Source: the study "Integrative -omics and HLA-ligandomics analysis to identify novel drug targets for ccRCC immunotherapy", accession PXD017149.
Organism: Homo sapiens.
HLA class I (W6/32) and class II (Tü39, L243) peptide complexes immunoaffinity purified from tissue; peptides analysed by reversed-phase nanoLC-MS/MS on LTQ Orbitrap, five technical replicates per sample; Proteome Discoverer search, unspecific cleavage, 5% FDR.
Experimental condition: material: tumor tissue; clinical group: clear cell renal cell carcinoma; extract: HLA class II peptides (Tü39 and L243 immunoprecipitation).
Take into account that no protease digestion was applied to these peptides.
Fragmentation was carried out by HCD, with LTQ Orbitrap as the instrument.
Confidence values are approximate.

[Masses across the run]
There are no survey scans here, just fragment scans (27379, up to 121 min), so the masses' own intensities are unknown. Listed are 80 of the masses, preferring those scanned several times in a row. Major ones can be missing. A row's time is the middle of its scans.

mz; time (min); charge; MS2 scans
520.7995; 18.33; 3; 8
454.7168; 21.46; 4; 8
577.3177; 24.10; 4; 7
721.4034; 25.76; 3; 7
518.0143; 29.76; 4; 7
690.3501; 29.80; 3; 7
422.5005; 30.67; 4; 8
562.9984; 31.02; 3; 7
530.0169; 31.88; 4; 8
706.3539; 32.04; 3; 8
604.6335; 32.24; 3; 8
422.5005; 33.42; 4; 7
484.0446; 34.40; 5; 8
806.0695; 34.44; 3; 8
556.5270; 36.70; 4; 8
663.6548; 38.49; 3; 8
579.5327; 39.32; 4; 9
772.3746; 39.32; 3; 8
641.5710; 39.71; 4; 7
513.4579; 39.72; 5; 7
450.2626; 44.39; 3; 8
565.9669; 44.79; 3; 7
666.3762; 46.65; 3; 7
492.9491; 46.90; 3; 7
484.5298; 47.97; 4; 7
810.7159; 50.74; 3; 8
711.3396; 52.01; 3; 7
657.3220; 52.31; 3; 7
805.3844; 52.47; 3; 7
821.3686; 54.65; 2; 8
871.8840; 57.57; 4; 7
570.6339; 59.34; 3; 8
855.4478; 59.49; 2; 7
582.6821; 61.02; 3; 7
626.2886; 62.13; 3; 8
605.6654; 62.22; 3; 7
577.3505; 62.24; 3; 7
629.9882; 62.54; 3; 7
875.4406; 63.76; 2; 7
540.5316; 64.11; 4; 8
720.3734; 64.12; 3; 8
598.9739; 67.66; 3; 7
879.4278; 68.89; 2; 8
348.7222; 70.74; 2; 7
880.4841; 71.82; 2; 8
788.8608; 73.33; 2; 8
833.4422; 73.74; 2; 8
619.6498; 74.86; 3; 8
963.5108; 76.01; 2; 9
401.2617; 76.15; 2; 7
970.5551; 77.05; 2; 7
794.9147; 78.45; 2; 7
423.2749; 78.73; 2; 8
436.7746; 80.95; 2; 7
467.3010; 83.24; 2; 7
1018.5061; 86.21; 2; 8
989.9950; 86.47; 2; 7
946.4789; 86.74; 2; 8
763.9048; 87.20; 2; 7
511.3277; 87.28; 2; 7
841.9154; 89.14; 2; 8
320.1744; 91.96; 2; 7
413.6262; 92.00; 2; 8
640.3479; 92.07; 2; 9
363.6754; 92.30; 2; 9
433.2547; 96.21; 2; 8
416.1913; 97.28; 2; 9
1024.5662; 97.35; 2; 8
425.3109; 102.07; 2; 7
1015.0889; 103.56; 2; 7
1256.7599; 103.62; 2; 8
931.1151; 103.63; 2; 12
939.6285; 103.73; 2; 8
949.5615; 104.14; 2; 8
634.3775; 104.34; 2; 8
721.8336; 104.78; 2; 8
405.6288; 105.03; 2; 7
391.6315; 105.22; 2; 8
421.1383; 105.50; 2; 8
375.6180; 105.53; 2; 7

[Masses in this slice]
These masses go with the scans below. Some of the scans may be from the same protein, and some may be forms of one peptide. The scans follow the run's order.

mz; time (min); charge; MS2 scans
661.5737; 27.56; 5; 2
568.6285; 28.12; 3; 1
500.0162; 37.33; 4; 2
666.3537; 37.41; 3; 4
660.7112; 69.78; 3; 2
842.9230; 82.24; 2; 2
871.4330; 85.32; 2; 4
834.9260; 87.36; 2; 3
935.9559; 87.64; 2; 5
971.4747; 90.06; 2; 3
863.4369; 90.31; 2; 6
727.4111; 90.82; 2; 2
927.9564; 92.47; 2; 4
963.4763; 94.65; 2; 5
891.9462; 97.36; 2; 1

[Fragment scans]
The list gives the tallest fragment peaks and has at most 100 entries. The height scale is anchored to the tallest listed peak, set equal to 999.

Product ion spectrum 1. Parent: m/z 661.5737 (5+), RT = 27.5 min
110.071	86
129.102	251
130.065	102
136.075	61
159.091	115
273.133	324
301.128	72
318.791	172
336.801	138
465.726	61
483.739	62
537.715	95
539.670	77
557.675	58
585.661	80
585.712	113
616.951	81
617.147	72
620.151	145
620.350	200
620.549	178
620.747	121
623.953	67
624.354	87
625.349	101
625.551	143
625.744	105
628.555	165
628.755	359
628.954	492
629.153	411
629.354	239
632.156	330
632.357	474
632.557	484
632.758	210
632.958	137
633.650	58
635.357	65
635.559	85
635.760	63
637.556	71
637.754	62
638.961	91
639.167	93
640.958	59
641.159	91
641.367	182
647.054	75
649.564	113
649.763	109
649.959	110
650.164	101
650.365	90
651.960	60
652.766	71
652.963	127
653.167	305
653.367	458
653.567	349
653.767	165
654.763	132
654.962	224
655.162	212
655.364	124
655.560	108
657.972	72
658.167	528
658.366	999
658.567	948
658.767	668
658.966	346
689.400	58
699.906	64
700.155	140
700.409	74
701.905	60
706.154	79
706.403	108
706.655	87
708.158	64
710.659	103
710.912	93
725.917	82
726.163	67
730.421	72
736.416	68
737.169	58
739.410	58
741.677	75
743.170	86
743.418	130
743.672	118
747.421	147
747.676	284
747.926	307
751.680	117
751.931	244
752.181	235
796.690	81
Match: unassigned

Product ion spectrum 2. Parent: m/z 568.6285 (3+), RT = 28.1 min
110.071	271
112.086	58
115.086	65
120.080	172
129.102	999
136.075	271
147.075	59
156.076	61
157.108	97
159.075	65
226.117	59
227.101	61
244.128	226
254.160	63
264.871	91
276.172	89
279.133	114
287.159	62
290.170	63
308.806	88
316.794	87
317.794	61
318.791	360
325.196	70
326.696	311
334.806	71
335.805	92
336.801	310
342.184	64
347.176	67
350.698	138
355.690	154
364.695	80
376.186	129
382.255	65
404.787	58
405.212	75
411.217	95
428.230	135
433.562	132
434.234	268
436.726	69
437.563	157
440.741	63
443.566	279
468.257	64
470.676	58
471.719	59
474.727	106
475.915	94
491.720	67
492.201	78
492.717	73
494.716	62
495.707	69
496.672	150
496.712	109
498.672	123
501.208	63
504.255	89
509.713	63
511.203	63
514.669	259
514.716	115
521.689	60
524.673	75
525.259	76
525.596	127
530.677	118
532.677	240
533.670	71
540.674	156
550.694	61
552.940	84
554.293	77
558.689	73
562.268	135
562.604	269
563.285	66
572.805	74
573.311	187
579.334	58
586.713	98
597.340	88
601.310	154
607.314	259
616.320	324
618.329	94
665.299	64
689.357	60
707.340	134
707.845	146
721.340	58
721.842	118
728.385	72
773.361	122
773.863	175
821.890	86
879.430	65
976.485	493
Match: RPKNMTPYRSPPPY (prob. 98%)
Peaks accounted for:
m/z 112.086: R-17 immonium
m/z 136.075: Y immonium
m/z 254.160: b2
m/z 279.133: y2
m/z 355.690: b6-18^2+
m/z 364.695: b6^2+
m/z 376.186: y3
m/z 382.255: b3
m/z 572.805: b9^2+
m/z 607.314: b10-18^2+
m/z 616.320: b10^2+
m/z 728.385: b6
m/z 879.430: y7
m/z 976.485: y8

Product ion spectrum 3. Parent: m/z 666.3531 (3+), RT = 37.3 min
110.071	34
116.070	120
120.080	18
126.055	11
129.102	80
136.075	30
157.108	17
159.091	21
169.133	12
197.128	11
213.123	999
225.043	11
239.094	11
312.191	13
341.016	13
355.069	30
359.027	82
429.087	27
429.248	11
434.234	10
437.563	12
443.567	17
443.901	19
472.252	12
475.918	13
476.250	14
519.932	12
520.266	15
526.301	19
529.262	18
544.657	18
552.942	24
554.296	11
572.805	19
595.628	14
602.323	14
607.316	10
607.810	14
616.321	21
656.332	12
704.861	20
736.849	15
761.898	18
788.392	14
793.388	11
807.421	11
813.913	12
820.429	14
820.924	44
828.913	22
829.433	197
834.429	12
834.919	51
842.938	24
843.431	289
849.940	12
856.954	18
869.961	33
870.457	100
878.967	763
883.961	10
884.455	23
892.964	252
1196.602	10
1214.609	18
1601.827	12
Match: RPKNMTPYRSPPPYVPP (prob. 90%)
Peaks accounted for:
m/z 116.070: y1
m/z 136.075: Y immonium
m/z 169.133: internal VP-28
m/z 197.128: internal VP
m/z 213.123: y2
m/z 312.191: y3
m/z 554.296: internal PPPYV
m/z 572.805: b9^2+
m/z 607.316: b10-18^2+
m/z 607.810: b10-17^2+
m/z 616.321: b10^2+
m/z 656.332: b11-17^2+
m/z 704.861: b12-17^2+
m/z 761.898: b13^2+
m/z 807.421: b7-18
m/z 834.429: b14-18^2+
m/z 834.919: b14-17^2+
m/z 843.431: b14^2+
m/z 883.961: b15-18^2+
m/z 884.455: b15-17^2+
m/z 892.964: b15^2+
m/z 1214.609: b10-17

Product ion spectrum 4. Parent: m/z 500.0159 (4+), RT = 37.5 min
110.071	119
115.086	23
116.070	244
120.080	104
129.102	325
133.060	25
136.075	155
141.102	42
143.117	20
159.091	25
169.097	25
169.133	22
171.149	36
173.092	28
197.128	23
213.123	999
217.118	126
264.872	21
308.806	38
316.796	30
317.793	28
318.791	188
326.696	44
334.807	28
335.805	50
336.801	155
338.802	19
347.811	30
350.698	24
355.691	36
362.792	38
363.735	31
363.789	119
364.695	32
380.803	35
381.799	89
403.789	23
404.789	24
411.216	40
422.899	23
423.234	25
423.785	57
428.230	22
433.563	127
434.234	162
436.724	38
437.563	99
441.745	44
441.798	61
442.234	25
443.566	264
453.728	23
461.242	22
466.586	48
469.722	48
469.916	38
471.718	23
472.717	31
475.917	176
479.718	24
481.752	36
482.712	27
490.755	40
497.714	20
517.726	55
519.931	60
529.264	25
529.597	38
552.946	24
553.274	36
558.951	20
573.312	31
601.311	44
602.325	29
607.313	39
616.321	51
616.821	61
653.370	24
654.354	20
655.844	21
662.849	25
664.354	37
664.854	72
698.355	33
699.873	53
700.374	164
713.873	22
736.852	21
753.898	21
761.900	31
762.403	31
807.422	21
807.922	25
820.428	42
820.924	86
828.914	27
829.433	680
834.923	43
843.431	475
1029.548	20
Same neutral mass as scan 3, in a different charge state and at about the same time. Shared peaks include scan 3's b10^2+, b13^2+, b14^2+, y1 and y2.
Match: RPKNMTPYRSPPPYVPP (prob. 99%)
Peaks accounted for:
m/z 116.070: y1
m/z 136.075: Y immonium
m/z 213.123: y2
m/z 355.691: b6-18^2+
m/z 364.695: b6^2+
m/z 411.216: b10^3+
m/z 436.724: y15^4+
m/z 443.566: b11^3+
m/z 475.917: b12^3+
m/z 601.311: internal PYRSP
m/z 607.313: b10-18^2+
m/z 616.321: b10^2+
m/z 616.821: b10^2+ iso1
m/z 655.844: b11-18^2+
m/z 698.355: internal PYRSPP
m/z 761.900: b13^2+
m/z 762.403: b13^2+ iso1
m/z 807.422: b7-18
m/z 834.923: b14-17^2+
m/z 843.431: b14^2+

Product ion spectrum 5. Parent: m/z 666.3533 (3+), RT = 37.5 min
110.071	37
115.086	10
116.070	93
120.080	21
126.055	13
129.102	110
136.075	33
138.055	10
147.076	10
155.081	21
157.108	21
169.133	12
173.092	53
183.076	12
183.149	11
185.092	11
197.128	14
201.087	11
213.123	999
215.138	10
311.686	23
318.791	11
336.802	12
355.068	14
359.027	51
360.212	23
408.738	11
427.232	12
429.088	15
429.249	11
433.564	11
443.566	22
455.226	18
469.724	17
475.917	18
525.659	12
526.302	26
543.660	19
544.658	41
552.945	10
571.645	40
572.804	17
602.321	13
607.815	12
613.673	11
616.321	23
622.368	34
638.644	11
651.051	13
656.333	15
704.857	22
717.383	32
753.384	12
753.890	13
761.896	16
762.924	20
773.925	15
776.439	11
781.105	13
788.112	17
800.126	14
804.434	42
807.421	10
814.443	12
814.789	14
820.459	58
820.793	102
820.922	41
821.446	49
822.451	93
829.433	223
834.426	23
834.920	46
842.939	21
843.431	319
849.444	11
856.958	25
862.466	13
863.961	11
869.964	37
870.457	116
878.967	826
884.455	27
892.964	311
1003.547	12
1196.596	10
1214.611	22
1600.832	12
The same precursor as scan 3 and at about the same time. The peaks in common include that scan's b9^2+, b10^2+, b13^2+, b14^2+, b15^2+, y1 and y2.
Match: RPKNMTPYRSPPPYVPP (prob. 90%)
Peaks accounted for:
m/z 116.070: y1
m/z 136.075: Y immonium
m/z 169.133: internal VP-28
m/z 185.092: internal SP
m/z 197.128: internal VP
m/z 213.123: y2
m/z 455.226: internal PPPY
m/z 572.804: b9^2+
m/z 616.321: b10^2+
m/z 656.333: b11-17^2+
m/z 704.857: b12-17^2+
m/z 753.384: b13-17^2+
m/z 753.890: b13-17^2+ iso1
m/z 761.896: b13^2+
m/z 807.421: b7-18
m/z 834.426: b14-18^2+
m/z 834.920: b14-17^2+
m/z 843.431: b14^2+
m/z 884.455: b15-17^2+
m/z 892.964: b15^2+
m/z 1214.611: b10-17

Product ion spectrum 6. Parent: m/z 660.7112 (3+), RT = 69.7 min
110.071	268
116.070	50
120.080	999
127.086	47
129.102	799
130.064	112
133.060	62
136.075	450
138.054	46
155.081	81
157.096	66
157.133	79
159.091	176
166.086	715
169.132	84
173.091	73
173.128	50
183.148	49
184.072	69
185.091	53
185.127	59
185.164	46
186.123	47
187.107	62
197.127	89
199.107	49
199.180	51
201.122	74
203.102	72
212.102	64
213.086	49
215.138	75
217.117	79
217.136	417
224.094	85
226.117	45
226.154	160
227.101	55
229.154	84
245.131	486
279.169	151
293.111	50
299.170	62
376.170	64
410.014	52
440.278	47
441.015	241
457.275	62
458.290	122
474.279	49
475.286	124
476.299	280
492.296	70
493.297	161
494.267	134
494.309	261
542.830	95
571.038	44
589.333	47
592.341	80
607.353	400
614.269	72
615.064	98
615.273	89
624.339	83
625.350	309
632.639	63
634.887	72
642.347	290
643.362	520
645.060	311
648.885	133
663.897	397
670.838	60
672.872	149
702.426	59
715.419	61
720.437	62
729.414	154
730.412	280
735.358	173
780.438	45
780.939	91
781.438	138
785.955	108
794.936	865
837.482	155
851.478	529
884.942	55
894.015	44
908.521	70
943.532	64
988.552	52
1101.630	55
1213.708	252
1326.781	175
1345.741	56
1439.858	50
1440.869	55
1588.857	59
Match: MLMPKKNRIAIYELLF (prob. 99%)
Peaks accounted for:
m/z 120.080: F immonium
m/z 136.075: Y immonium
m/z 166.086: y1
m/z 217.136: a2
m/z 245.131: b2
m/z 279.169: y2
m/z 376.170: b3
m/z 592.341: b10^2+
m/z 648.885: b11^2+
m/z 729.414: b6
m/z 730.412: b12^2+
m/z 794.936: b13^2+
m/z 851.478: b14^2+
m/z 1588.857: b13

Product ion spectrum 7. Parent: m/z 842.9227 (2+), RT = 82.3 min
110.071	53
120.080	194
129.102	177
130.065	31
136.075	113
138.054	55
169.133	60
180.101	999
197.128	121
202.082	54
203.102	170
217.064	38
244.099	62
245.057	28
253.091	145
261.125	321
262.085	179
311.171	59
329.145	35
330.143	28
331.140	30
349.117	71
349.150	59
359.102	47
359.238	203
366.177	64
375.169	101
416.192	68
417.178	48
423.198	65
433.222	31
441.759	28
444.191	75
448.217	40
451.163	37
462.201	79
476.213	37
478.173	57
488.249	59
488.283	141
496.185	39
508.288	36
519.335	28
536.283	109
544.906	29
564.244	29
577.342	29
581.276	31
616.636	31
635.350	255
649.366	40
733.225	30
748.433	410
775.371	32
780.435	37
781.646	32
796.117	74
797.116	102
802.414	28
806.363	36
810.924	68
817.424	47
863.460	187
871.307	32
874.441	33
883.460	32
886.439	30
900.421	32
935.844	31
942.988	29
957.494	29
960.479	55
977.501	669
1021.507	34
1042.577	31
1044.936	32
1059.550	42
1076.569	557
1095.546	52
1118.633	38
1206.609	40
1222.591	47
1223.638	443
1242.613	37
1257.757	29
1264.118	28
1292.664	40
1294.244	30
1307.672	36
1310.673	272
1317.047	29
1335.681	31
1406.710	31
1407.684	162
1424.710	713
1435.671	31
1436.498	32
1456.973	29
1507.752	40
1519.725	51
Match: IM[+15.9949]NSFVNDIFERIA (prob. 99%)
Peaks accounted for:
m/z 120.080: F immonium
m/z 197.128: b2-64
m/z 202.082: internal NS
m/z 261.125: b2
m/z 262.085: internal M[+15.9949]N
m/z 311.171: b3-64
m/z 329.145: internal VND
m/z 331.140: internal NSF-18
m/z 349.117: internal M[+15.9949]NS
m/z 349.150: internal NSF
m/z 359.238: y3
m/z 375.169: b3
m/z 444.191: b4-18
m/z 448.217: internal NSFV
m/z 462.201: b4
m/z 476.213: internal FVND
m/z 488.283: y4
m/z 496.185: internal M[+15.9949]NSF
m/z 635.350: y5
m/z 748.433: y6
m/z 810.924: precursor-64^2+
m/z 863.460: y7
m/z 960.479: y8-17
m/z 977.501: y8
m/z 1059.550: y9-17
m/z 1076.569: y9
m/z 1206.609: y10-17
m/z 1223.638: y10
m/z 1292.664: y11-18
m/z 1310.673: y11
m/z 1406.710: y12-18
m/z 1407.684: y12-17
m/z 1424.710: y12
m/z 1507.752: y13-64

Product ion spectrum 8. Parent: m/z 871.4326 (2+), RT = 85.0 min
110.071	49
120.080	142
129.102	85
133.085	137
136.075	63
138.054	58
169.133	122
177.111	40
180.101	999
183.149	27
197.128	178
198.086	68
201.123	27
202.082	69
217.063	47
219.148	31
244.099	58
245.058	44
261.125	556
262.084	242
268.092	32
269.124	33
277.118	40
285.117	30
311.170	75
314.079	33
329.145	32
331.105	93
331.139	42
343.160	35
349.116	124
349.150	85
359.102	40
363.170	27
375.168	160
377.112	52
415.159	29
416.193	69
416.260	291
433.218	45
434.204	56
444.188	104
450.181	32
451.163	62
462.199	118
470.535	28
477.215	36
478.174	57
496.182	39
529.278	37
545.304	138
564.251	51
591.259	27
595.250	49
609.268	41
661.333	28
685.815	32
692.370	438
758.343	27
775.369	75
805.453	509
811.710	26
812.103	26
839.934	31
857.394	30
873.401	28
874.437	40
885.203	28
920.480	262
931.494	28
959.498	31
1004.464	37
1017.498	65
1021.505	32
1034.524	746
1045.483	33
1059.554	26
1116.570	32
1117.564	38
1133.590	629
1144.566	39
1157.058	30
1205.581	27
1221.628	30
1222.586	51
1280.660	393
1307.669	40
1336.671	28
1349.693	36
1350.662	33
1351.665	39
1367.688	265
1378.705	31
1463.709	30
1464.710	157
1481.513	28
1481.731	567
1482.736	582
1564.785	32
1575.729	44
Relative to scan 7, the neutral mass is about 57.02 Da heavier. The peaks in common include that scan's b2, b3 and b4. Moved by the same mass: that scan's y3 to 416.260 (y4 here), y4 to 545.304 (y5 here), y5 to 692.370 (y6 here), y6 to 805.453 (y7 here), y7 to 920.480 (y8 here).
Match: IM[+15.9949]NSFVNDIFERIAG (prob. 99%)
Peaks accounted for:
m/z 120.080: F immonium
m/z 197.128: b2-64
m/z 202.082: internal NS
m/z 261.125: b2
m/z 262.084: internal M[+15.9949]N
m/z 277.118: internal FE
m/z 311.170: b3-64
m/z 329.145: internal VND
m/z 331.105: internal M[+15.9949]NS-18
m/z 331.139: internal NSF-18
m/z 343.160: internal NDI
m/z 349.116: internal M[+15.9949]NS
m/z 349.150: internal NSF
m/z 375.168: b3
m/z 416.260: y4
m/z 433.218: internal FER
m/z 434.204: a4
m/z 444.188: b4-18
m/z 462.199: b4
m/z 496.182: internal M[+15.9949]NSF
m/z 545.304: y5
m/z 591.259: b5-18
m/z 609.268: b5
m/z 692.370: y6
m/z 805.453: y7
m/z 873.401: b8-64
m/z 920.480: y8
m/z 1017.498: y9-17
m/z 1034.524: y9
m/z 1116.570: y10-17
m/z 1117.564: y10-17 iso1
m/z 1133.590: y10
m/z 1280.660: y11
m/z 1350.662: y12-17
m/z 1351.665: y12-17 iso1
m/z 1367.688: y12
m/z 1463.709: y13-18
m/z 1481.731: y13
m/z 1482.736: y13 iso1

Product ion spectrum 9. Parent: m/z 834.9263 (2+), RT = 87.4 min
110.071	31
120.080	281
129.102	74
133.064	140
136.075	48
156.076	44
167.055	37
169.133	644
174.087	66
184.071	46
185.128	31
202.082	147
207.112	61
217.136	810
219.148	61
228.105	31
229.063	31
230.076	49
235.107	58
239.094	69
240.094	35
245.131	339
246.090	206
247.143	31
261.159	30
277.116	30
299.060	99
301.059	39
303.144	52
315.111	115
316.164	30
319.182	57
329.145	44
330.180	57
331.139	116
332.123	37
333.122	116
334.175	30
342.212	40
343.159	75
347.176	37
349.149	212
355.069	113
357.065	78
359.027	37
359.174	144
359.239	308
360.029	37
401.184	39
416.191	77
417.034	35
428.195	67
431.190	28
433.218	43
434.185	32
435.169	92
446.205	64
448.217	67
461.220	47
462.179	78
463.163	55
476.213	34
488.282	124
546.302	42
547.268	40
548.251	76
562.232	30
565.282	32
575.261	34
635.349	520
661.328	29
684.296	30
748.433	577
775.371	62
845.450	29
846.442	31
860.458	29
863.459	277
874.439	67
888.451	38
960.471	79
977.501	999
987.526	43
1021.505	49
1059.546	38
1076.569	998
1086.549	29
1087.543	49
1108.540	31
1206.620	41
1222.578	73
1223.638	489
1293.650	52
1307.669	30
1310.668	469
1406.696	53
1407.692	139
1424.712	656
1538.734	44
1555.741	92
Against scan 7, the neutral mass is about 15.99 Da lighter. Shared peaks include scan 7's y5, y6, y7, y8, y9, y10, y11 and y12. Moved by the same mass: that scan's b2 to 245.131, b3 to 359.174, b4 to 446.205.
Match: IMNSFVNDIFERIA (prob. 99%)
Peaks accounted for:
m/z 120.080: F immonium
m/z 174.087: internal NS-28
m/z 184.071: internal NS-18
m/z 185.128: y2-18
m/z 202.082: internal NS
m/z 207.112: internal SF-28
m/z 217.136: a2
m/z 219.148: internal FV-28
m/z 230.076: internal ND
m/z 235.107: internal SF
m/z 245.131: b2
m/z 246.090: internal MN
m/z 247.143: internal FV
m/z 261.159: internal IF
m/z 277.116: internal FE
m/z 315.111: internal MNS-18
m/z 316.164: internal SFV-18
m/z 329.145: internal VND
m/z 331.139: internal NSF-18
m/z 333.122: internal MNS
m/z 334.175: internal SFV
m/z 342.212: y3-17
m/z 343.159: internal NDI
m/z 349.149: internal NSF
m/z 359.174: b3
m/z 359.239: y3
m/z 428.195: b4-18
m/z 433.218: internal FER
m/z 446.205: b4
m/z 448.217: internal NSFV
m/z 476.213: internal FVND
m/z 488.282: y4
m/z 546.302: internal IFER
m/z 575.261: b5-18
m/z 635.349: y5
m/z 748.433: y6
m/z 845.450: y7-18
m/z 863.459: y7
m/z 960.471: y8-17
m/z 977.501: y8
m/z 1059.546: y9-17
m/z 1076.569: y9
m/z 1206.620: y10-17
m/z 1223.638: y10
m/z 1293.650: y11-17
m/z 1310.668: y11
m/z 1406.696: y12-18
m/z 1407.692: y12-17
m/z 1424.712: y12
m/z 1538.734: y13-17
m/z 1555.741: y13

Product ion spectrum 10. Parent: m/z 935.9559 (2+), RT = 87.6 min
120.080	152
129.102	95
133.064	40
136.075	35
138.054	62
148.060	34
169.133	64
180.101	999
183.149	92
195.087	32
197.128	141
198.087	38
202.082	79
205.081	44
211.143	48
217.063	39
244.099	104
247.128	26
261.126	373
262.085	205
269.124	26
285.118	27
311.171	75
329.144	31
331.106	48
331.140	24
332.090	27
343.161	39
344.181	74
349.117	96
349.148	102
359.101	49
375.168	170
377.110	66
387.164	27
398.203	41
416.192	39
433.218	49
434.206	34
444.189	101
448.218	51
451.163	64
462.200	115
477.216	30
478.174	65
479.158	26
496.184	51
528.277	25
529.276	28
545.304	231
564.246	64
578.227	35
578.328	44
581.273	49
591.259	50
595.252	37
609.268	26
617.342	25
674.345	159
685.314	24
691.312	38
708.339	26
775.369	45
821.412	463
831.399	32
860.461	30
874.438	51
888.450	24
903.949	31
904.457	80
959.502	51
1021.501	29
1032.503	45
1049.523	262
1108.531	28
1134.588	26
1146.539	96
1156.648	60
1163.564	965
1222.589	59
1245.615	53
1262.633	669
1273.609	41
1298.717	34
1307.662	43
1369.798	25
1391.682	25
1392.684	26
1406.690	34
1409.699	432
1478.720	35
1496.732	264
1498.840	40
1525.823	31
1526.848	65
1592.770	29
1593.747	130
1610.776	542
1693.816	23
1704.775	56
Compared with scan 8, the neutral mass is about 129.05 Da heavier. Recurring here: that scan's b2, b3, b4 and b5. Moved by the same mass: that scan's y4 to 545.304 (y5 here), y5 to 674.345 (y6 here), y6 to 821.412 (y7 here), y8 to 1049.523 (y9 here), y9 to 1163.564 (y10 here).
Match: IM[+15.9949]NSFVNDIFERIAGE (prob. 99%)
Peaks accounted for:
m/z 120.080: F immonium
m/z 148.060: y1
m/z 197.128: b2-64
m/z 202.082: internal NS
m/z 205.081: y2
m/z 261.126: b2
m/z 262.085: internal M[+15.9949]N
m/z 311.171: b3-64
m/z 329.144: internal VND
m/z 331.106: internal M[+15.9949]NS-18
m/z 331.140: internal NSF-18
m/z 343.161: internal NDI
m/z 349.117: internal M[+15.9949]NS
m/z 349.148: internal NSF
m/z 375.168: b3
m/z 398.203: b4-64
m/z 433.218: internal FER
m/z 434.206: a4
m/z 444.189: b4-18
m/z 448.218: internal NSFV
m/z 462.200: b4
m/z 496.184: internal M[+15.9949]NSF
m/z 528.277: y5-17
m/z 545.304: y5
m/z 581.273: a5
m/z 591.259: b5-18
m/z 609.268: b5
m/z 674.345: y6
m/z 691.312: b6-17
m/z 708.339: b6
m/z 821.412: y7
m/z 903.949: precursor-64^2+
m/z 1032.503: y9-17
m/z 1049.523: y9
m/z 1146.539: y10-17
m/z 1163.564: y10
m/z 1245.615: y11-17
m/z 1262.633: y11
m/z 1391.682: y12-18
m/z 1392.684: y12-17
m/z 1409.699: y12
m/z 1478.720: y13-18
m/z 1496.732: y13
m/z 1592.770: y14-18
m/z 1593.747: y14-17
m/z 1610.776: y14
m/z 1693.816: y15-64

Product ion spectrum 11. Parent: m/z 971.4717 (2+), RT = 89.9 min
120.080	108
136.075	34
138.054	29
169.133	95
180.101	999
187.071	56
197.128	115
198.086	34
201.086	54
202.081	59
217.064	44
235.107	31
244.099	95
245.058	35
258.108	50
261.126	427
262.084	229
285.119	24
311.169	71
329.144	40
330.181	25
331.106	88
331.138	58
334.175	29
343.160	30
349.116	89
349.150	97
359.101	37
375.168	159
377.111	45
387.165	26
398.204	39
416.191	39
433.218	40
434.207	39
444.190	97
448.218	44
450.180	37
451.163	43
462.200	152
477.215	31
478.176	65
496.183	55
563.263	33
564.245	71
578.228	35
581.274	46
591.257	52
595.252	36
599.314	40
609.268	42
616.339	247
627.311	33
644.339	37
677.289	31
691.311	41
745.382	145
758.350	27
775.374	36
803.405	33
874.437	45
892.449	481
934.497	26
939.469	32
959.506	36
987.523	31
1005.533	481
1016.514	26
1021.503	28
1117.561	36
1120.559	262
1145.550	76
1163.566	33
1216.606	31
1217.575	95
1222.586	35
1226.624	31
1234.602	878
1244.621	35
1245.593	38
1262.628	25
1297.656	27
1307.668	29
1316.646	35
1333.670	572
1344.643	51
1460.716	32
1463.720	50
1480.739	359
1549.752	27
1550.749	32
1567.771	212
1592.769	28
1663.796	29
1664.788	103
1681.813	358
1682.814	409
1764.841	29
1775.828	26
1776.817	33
Compared with scan 10, the neutral mass is about 71.03 Da heavier. Recurring here: that scan's b2, b3, b4 and b5. Moved by the same mass: that scan's y5 to 616.339 (y6 here), y6 to 745.382 (y7 here), y7 to 892.449 (y8 here), y9 to 1120.559 (y10 here), y10 to 1234.602 (y11 here).
Match: IM[+15.9949]NSFVNDIFERIAGEA (prob. 99%)
Peaks accounted for:
m/z 120.080: F immonium
m/z 187.071: internal GE
m/z 197.128: b2-64
m/z 201.086: y2-18
m/z 202.081: internal NS
m/z 235.107: internal SF
m/z 258.108: y3-18
m/z 261.126: b2
m/z 262.084: internal M[+15.9949]N
m/z 311.169: b3-64
m/z 329.144: y4-18
m/z 331.106: internal M[+15.9949]NS-18
m/z 331.138: internal NSF-18
m/z 334.175: internal SFV
m/z 343.160: internal NDI
m/z 349.116: internal M[+15.9949]NS
m/z 349.150: internal NSF
m/z 375.168: b3
m/z 398.204: b4-64
m/z 433.218: internal FER
m/z 434.207: a4
m/z 444.190: b4-18
m/z 448.218: internal NSFV
m/z 462.200: b4
m/z 496.183: internal M[+15.9949]NSF
m/z 581.274: a5
m/z 591.257: b5-18
m/z 599.314: y6-17
m/z 609.268: b5
m/z 616.339: y6
m/z 644.339: b6-64
m/z 691.311: b6-17
m/z 745.382: y7
m/z 874.437: y8-18
m/z 892.449: y8
m/z 939.469: precursor-64^2+
m/z 987.523: y9-18
m/z 1005.533: y9
m/z 1120.559: y10
m/z 1217.575: y11-17
m/z 1234.602: y11
m/z 1316.646: y12-17
m/z 1333.670: y12
m/z 1463.720: y13-17
m/z 1480.739: y13
m/z 1549.752: y14-18
m/z 1550.749: y14-17
m/z 1567.771: y14
m/z 1663.796: y15-18
m/z 1664.788: y15-17
m/z 1681.813: y15
m/z 1682.814: y15 iso1
m/z 1764.841: y16-64

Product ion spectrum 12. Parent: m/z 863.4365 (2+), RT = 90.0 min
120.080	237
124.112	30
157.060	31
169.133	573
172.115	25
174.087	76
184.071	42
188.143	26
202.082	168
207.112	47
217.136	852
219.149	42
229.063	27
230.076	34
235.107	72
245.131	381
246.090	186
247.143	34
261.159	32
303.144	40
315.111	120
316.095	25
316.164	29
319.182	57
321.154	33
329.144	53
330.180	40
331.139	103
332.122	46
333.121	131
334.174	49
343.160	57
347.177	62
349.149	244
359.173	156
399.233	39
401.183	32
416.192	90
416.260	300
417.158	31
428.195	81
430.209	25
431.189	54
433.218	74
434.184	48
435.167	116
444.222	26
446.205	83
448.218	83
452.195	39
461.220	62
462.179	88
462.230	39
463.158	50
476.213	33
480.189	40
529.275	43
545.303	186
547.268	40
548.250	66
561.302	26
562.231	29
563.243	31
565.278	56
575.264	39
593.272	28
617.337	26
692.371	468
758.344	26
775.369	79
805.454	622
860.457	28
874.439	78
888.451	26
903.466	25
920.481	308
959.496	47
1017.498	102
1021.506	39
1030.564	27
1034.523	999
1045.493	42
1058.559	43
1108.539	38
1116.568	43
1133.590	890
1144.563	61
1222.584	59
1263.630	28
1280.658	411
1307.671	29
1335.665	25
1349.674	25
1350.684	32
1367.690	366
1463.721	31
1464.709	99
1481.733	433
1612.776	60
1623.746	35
Against scan 8, this peptide measures about 15.99 Da lighter. Recurring here: scan 8's y6, y7, y8, y9, y10, y11, y12 and y13. Shifted by that mass: scan 8's b2 to 245.131, b3 to 359.173, b4 to 446.205, b5 to 593.272.
Match: IMNSFVNDIFERIAG (prob. 99%)
Peaks accounted for:
m/z 120.080: F immonium
m/z 174.087: internal NS-28
m/z 184.071: internal NS-18
m/z 202.082: internal NS
m/z 207.112: internal SF-28
m/z 217.136: a2
m/z 219.149: internal FV-28
m/z 230.076: internal ND
m/z 235.107: internal SF
m/z 245.131: b2
m/z 246.090: internal MN
m/z 247.143: internal FV
m/z 261.159: internal IF
m/z 315.111: internal MNS-18
m/z 316.164: internal SFV-18
m/z 329.144: internal VND
m/z 331.139: internal NSF-18
m/z 333.121: internal MNS
m/z 334.174: internal SFV
m/z 343.160: internal NDI
m/z 349.149: internal NSF
m/z 359.173: b3
m/z 399.233: y4-17
m/z 416.260: y4
m/z 428.195: b4-18
m/z 433.218: internal FER
m/z 446.205: b4
m/z 448.218: internal NSFV
m/z 476.213: internal FVND
m/z 480.189: internal MNSF
m/z 545.303: y5
m/z 565.278: a5
m/z 575.264: b5-18
m/z 593.272: b5
m/z 692.371: y6
m/z 805.454: y7
m/z 920.481: y8
m/z 1017.498: y9-17
m/z 1034.523: y9
m/z 1116.568: y10-17
m/z 1133.590: y10
m/z 1263.630: y11-17
m/z 1280.658: y11
m/z 1349.674: y12-18
m/z 1350.684: y12-18 iso1
m/z 1367.690: y12
m/z 1463.721: y13-18
m/z 1464.709: y13-17
m/z 1481.733: y13
m/z 1612.776: y14

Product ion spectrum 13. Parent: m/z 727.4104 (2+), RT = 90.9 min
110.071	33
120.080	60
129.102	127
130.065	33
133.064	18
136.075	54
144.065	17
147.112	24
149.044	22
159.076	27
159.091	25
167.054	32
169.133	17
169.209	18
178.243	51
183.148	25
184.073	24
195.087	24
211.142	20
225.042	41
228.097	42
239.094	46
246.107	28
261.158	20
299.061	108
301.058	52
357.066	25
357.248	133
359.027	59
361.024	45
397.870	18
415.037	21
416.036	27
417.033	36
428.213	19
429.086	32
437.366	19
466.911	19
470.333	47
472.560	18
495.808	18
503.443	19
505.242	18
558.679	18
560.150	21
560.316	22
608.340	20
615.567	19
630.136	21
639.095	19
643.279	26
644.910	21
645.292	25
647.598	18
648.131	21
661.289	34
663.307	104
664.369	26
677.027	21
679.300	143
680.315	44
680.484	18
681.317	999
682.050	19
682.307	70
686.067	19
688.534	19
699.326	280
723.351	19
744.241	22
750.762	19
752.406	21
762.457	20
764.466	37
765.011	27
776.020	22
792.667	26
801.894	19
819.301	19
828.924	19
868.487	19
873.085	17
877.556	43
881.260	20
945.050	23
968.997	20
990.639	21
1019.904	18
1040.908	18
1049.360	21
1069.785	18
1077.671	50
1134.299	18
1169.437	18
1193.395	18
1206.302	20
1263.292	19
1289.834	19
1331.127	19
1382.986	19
Match: TGSMSIIFFLPLK (prob. 90%)
Peaks accounted for:
m/z 120.080: F immonium
m/z 129.102: y1-18
m/z 147.112: y1
m/z 159.076: b2
m/z 228.097: b3-18
m/z 246.107: b3
m/z 357.248: y3
m/z 470.333: y4
m/z 764.466: y6
m/z 877.556: y7
m/z 990.639: y8
m/z 1077.671: y9

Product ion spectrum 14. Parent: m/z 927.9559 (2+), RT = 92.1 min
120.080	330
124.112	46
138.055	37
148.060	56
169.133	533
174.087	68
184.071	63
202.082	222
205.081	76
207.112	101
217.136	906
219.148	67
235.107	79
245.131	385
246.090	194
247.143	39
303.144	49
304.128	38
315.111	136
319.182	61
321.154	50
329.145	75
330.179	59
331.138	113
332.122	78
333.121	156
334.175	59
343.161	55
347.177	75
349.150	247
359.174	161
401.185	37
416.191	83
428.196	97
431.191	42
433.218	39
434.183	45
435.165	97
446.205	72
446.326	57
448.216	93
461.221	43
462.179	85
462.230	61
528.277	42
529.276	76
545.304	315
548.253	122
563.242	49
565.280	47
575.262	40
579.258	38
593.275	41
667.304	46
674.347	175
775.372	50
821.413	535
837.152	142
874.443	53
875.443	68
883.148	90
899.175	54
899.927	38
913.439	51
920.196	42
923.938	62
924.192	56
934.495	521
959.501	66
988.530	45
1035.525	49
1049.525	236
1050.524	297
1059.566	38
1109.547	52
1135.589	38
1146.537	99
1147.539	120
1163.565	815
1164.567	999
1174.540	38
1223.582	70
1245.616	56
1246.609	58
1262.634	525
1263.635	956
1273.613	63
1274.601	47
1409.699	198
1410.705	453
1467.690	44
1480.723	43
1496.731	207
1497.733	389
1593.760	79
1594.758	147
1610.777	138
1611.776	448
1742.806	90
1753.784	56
Against scan 10, this peptide measures about 16.00 Da lighter. Shared peaks include scan 10's y6, y7, y9, y10, y11, y12, y13 and y14. Shifted by that mass: scan 10's b2 to 245.131, b3 to 359.174, b4 to 446.205, b5 to 593.275.
Match: IMNSFVNDIFERIAGE (prob. 99%)
Peaks accounted for:
m/z 120.080: F immonium
m/z 148.060: y1
m/z 174.087: internal NS-28
m/z 184.071: internal NS-18
m/z 202.082: internal NS
m/z 205.081: y2
m/z 207.112: internal SF-28
m/z 217.136: a2
m/z 219.148: internal FV-28
m/z 235.107: internal SF
m/z 245.131: b2
m/z 246.090: internal MN
m/z 247.143: internal FV
m/z 315.111: internal MNS-18
m/z 329.145: internal VND
m/z 331.138: internal NSF-18
m/z 333.121: internal MNS
m/z 334.175: internal SFV
m/z 343.161: internal NDI
m/z 349.150: internal NSF
m/z 359.174: b3
m/z 428.196: b4-18
m/z 433.218: internal FER
m/z 446.205: b4
m/z 448.216: internal NSFV
m/z 528.277: y5-17
m/z 545.304: y5
m/z 565.280: a5
m/z 575.262: b5-18
m/z 593.275: b5
m/z 674.347: y6
m/z 821.413: y7
m/z 934.495: y8
m/z 1049.525: y9
m/z 1050.524: y9 iso1
m/z 1146.537: y10-17
m/z 1147.539: y10-17 iso1
m/z 1163.565: y10
m/z 1164.567: y10 iso1
m/z 1245.616: y11-17
m/z 1246.609: y11-17 iso1
m/z 1262.634: y11
m/z 1409.699: y12
m/z 1496.731: y13
m/z 1593.760: y14-17
m/z 1594.758: y14-17 iso1
m/z 1610.777: y14

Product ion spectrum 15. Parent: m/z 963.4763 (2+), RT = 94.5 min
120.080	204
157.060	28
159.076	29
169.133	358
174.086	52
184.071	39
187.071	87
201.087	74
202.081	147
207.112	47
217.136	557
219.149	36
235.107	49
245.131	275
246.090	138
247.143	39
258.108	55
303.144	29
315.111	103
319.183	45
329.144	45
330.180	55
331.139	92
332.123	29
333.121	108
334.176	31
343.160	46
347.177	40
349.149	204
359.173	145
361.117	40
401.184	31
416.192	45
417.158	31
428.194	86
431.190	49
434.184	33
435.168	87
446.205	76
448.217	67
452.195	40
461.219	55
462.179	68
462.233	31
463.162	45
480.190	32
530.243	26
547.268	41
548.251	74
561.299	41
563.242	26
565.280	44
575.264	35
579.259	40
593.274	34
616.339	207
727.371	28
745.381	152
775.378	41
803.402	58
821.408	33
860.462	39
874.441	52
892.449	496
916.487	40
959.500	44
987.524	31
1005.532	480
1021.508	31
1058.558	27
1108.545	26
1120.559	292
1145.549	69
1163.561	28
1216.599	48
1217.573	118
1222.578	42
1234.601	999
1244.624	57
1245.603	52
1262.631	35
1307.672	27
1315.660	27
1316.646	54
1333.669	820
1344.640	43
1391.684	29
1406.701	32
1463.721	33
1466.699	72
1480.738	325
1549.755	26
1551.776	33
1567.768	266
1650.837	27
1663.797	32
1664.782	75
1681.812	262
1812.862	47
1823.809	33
Relative to scan 11, this peptide measures about 15.99 Da lighter. Shared peaks include that scan's y8, y9, y10, y11, y12, y13, y14 and y15. Moved by the same mass: that scan's b2 to 245.131, b3 to 359.173, b4 to 446.205, b5 to 593.274.
Match: IMNSFVNDIFERIAGEA (prob. 99%)
Peaks accounted for:
m/z 120.080: F immonium
m/z 159.076: internal GE-28
m/z 174.086: internal NS-28
m/z 184.071: internal NS-18
m/z 187.071: internal GE
m/z 201.087: y2-18
m/z 202.081: internal NS
m/z 207.112: internal SF-28
m/z 217.136: a2
m/z 219.149: internal FV-28
m/z 235.107: internal SF
m/z 245.131: b2
m/z 246.090: internal MN
m/z 247.143: internal FV
m/z 258.108: y3-18
m/z 315.111: internal MNS-18
m/z 329.144: y4-18
m/z 331.139: internal NSF-18
m/z 333.121: internal MNS
m/z 334.176: internal SFV
m/z 343.160: internal NDI
m/z 349.149: internal NSF
m/z 359.173: b3
m/z 428.194: b4-18
m/z 446.205: b4
m/z 448.217: internal NSFV
m/z 480.190: internal MNSF
m/z 565.280: a5
m/z 575.264: b5-18
m/z 593.274: b5
m/z 616.339: y6
m/z 727.371: y7-18
m/z 745.381: y7
m/z 775.378: y14-18^2+
m/z 874.441: y8-18
m/z 892.449: y8
m/z 987.524: y9-18
m/z 1005.532: y9
m/z 1120.559: y10
m/z 1163.561: b10-18
m/z 1216.599: y11-18
m/z 1217.573: y11-17
m/z 1234.601: y11
m/z 1315.660: y12-18
m/z 1316.646: y12-17
m/z 1333.669: y12
m/z 1463.721: y13-17
m/z 1466.699: b12
m/z 1480.738: y13
m/z 1549.755: y14-18
m/z 1567.768: y14
m/z 1650.837: b14
m/z 1663.797: y15-18
m/z 1664.782: y15-17
m/z 1681.812: y15
m/z 1812.862: y16

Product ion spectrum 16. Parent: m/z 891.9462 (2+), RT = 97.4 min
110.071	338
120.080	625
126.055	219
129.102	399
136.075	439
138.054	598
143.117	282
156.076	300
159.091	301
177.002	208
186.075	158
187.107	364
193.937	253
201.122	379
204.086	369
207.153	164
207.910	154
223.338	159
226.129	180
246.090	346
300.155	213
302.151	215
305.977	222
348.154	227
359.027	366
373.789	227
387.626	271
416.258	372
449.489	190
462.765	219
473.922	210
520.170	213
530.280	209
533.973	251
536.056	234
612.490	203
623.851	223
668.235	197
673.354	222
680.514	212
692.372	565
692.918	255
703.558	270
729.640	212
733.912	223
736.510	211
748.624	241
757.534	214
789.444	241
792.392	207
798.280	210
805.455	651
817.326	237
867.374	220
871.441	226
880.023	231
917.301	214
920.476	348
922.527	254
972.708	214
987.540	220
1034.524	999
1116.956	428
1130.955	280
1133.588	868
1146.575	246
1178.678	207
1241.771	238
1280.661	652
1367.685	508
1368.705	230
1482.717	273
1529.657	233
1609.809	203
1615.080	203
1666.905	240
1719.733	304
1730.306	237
Relative to scan 12, the neutral mass is about 57.02 Da heavier. Shared peaks include scan 12's y4, y6, y7, y8, y9, y10, y11 and y12. Moved by the same mass: scan 12's b2 to 302.151 (b3 here).
Match: GIMNSFVNDIFERIAG (prob. 99%)
Peaks accounted for:
m/z 120.080: F immonium
m/z 143.117: a2
m/z 302.151: b3
m/z 416.258: y4
m/z 692.372: y6
m/z 805.455: y7
m/z 920.476: y8
m/z 1034.524: y9
m/z 1133.588: y10
m/z 1280.661: y11
m/z 1367.685: y12

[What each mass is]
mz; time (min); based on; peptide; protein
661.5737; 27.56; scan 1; unknown; -
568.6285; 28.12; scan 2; RPKNMTPYRSPPPY; DAG1
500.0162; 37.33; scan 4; RPKNMTPYRSPPPYVPP; DAG1
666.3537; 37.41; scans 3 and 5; RPKNMTPYRSPPPYVPP; DAG1
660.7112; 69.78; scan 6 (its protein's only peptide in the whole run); MLMPKKNRIAIYELLF; RPS10 (rests on one peptide)
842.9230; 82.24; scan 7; IM[+15.9949]NSFVNDIFERIA; H2BC5 (or a close relative)
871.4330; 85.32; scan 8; IM[+15.9949]NSFVNDIFERIAG; H2BC5 (or a close relative)
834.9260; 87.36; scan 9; IMNSFVNDIFERIA; H2BC5 (or a close relative)
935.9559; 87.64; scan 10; IM[+15.9949]NSFVNDIFERIAGE; H2BC5 (or a close relative)
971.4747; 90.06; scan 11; IM[+15.9949]NSFVNDIFERIAGEA; H2BC5 (or a close relative)
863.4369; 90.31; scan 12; IMNSFVNDIFERIAG; H2BC5 (or a close relative)
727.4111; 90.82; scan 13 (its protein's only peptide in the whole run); TGSMSIIFFLPLK; SERPINF1 (rests on one peptide)
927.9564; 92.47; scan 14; IMNSFVNDIFERIAGE; H2BC5 (or a close relative)
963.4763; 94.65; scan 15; IMNSFVNDIFERIAGEA; H2BC5 (or a close relative)
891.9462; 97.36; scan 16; GIMNSFVNDIFERIAG; H2BC5 (or a close relative)

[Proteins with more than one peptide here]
- Scans 2, 3, 4 and 5: 2 peptides of Dystroglycan 1 (DAG1, Q14118). These scans cover residues 879-895 of its 895 residues.
- Scans 7, 8, 9, 10, 11, 12, 14, 15 and 16: 5 peptides of Histone H2B type 1-D (H2BC5, P58876). These scans cover residues 61-78 of its 126 residues. Each could also come from a close relative.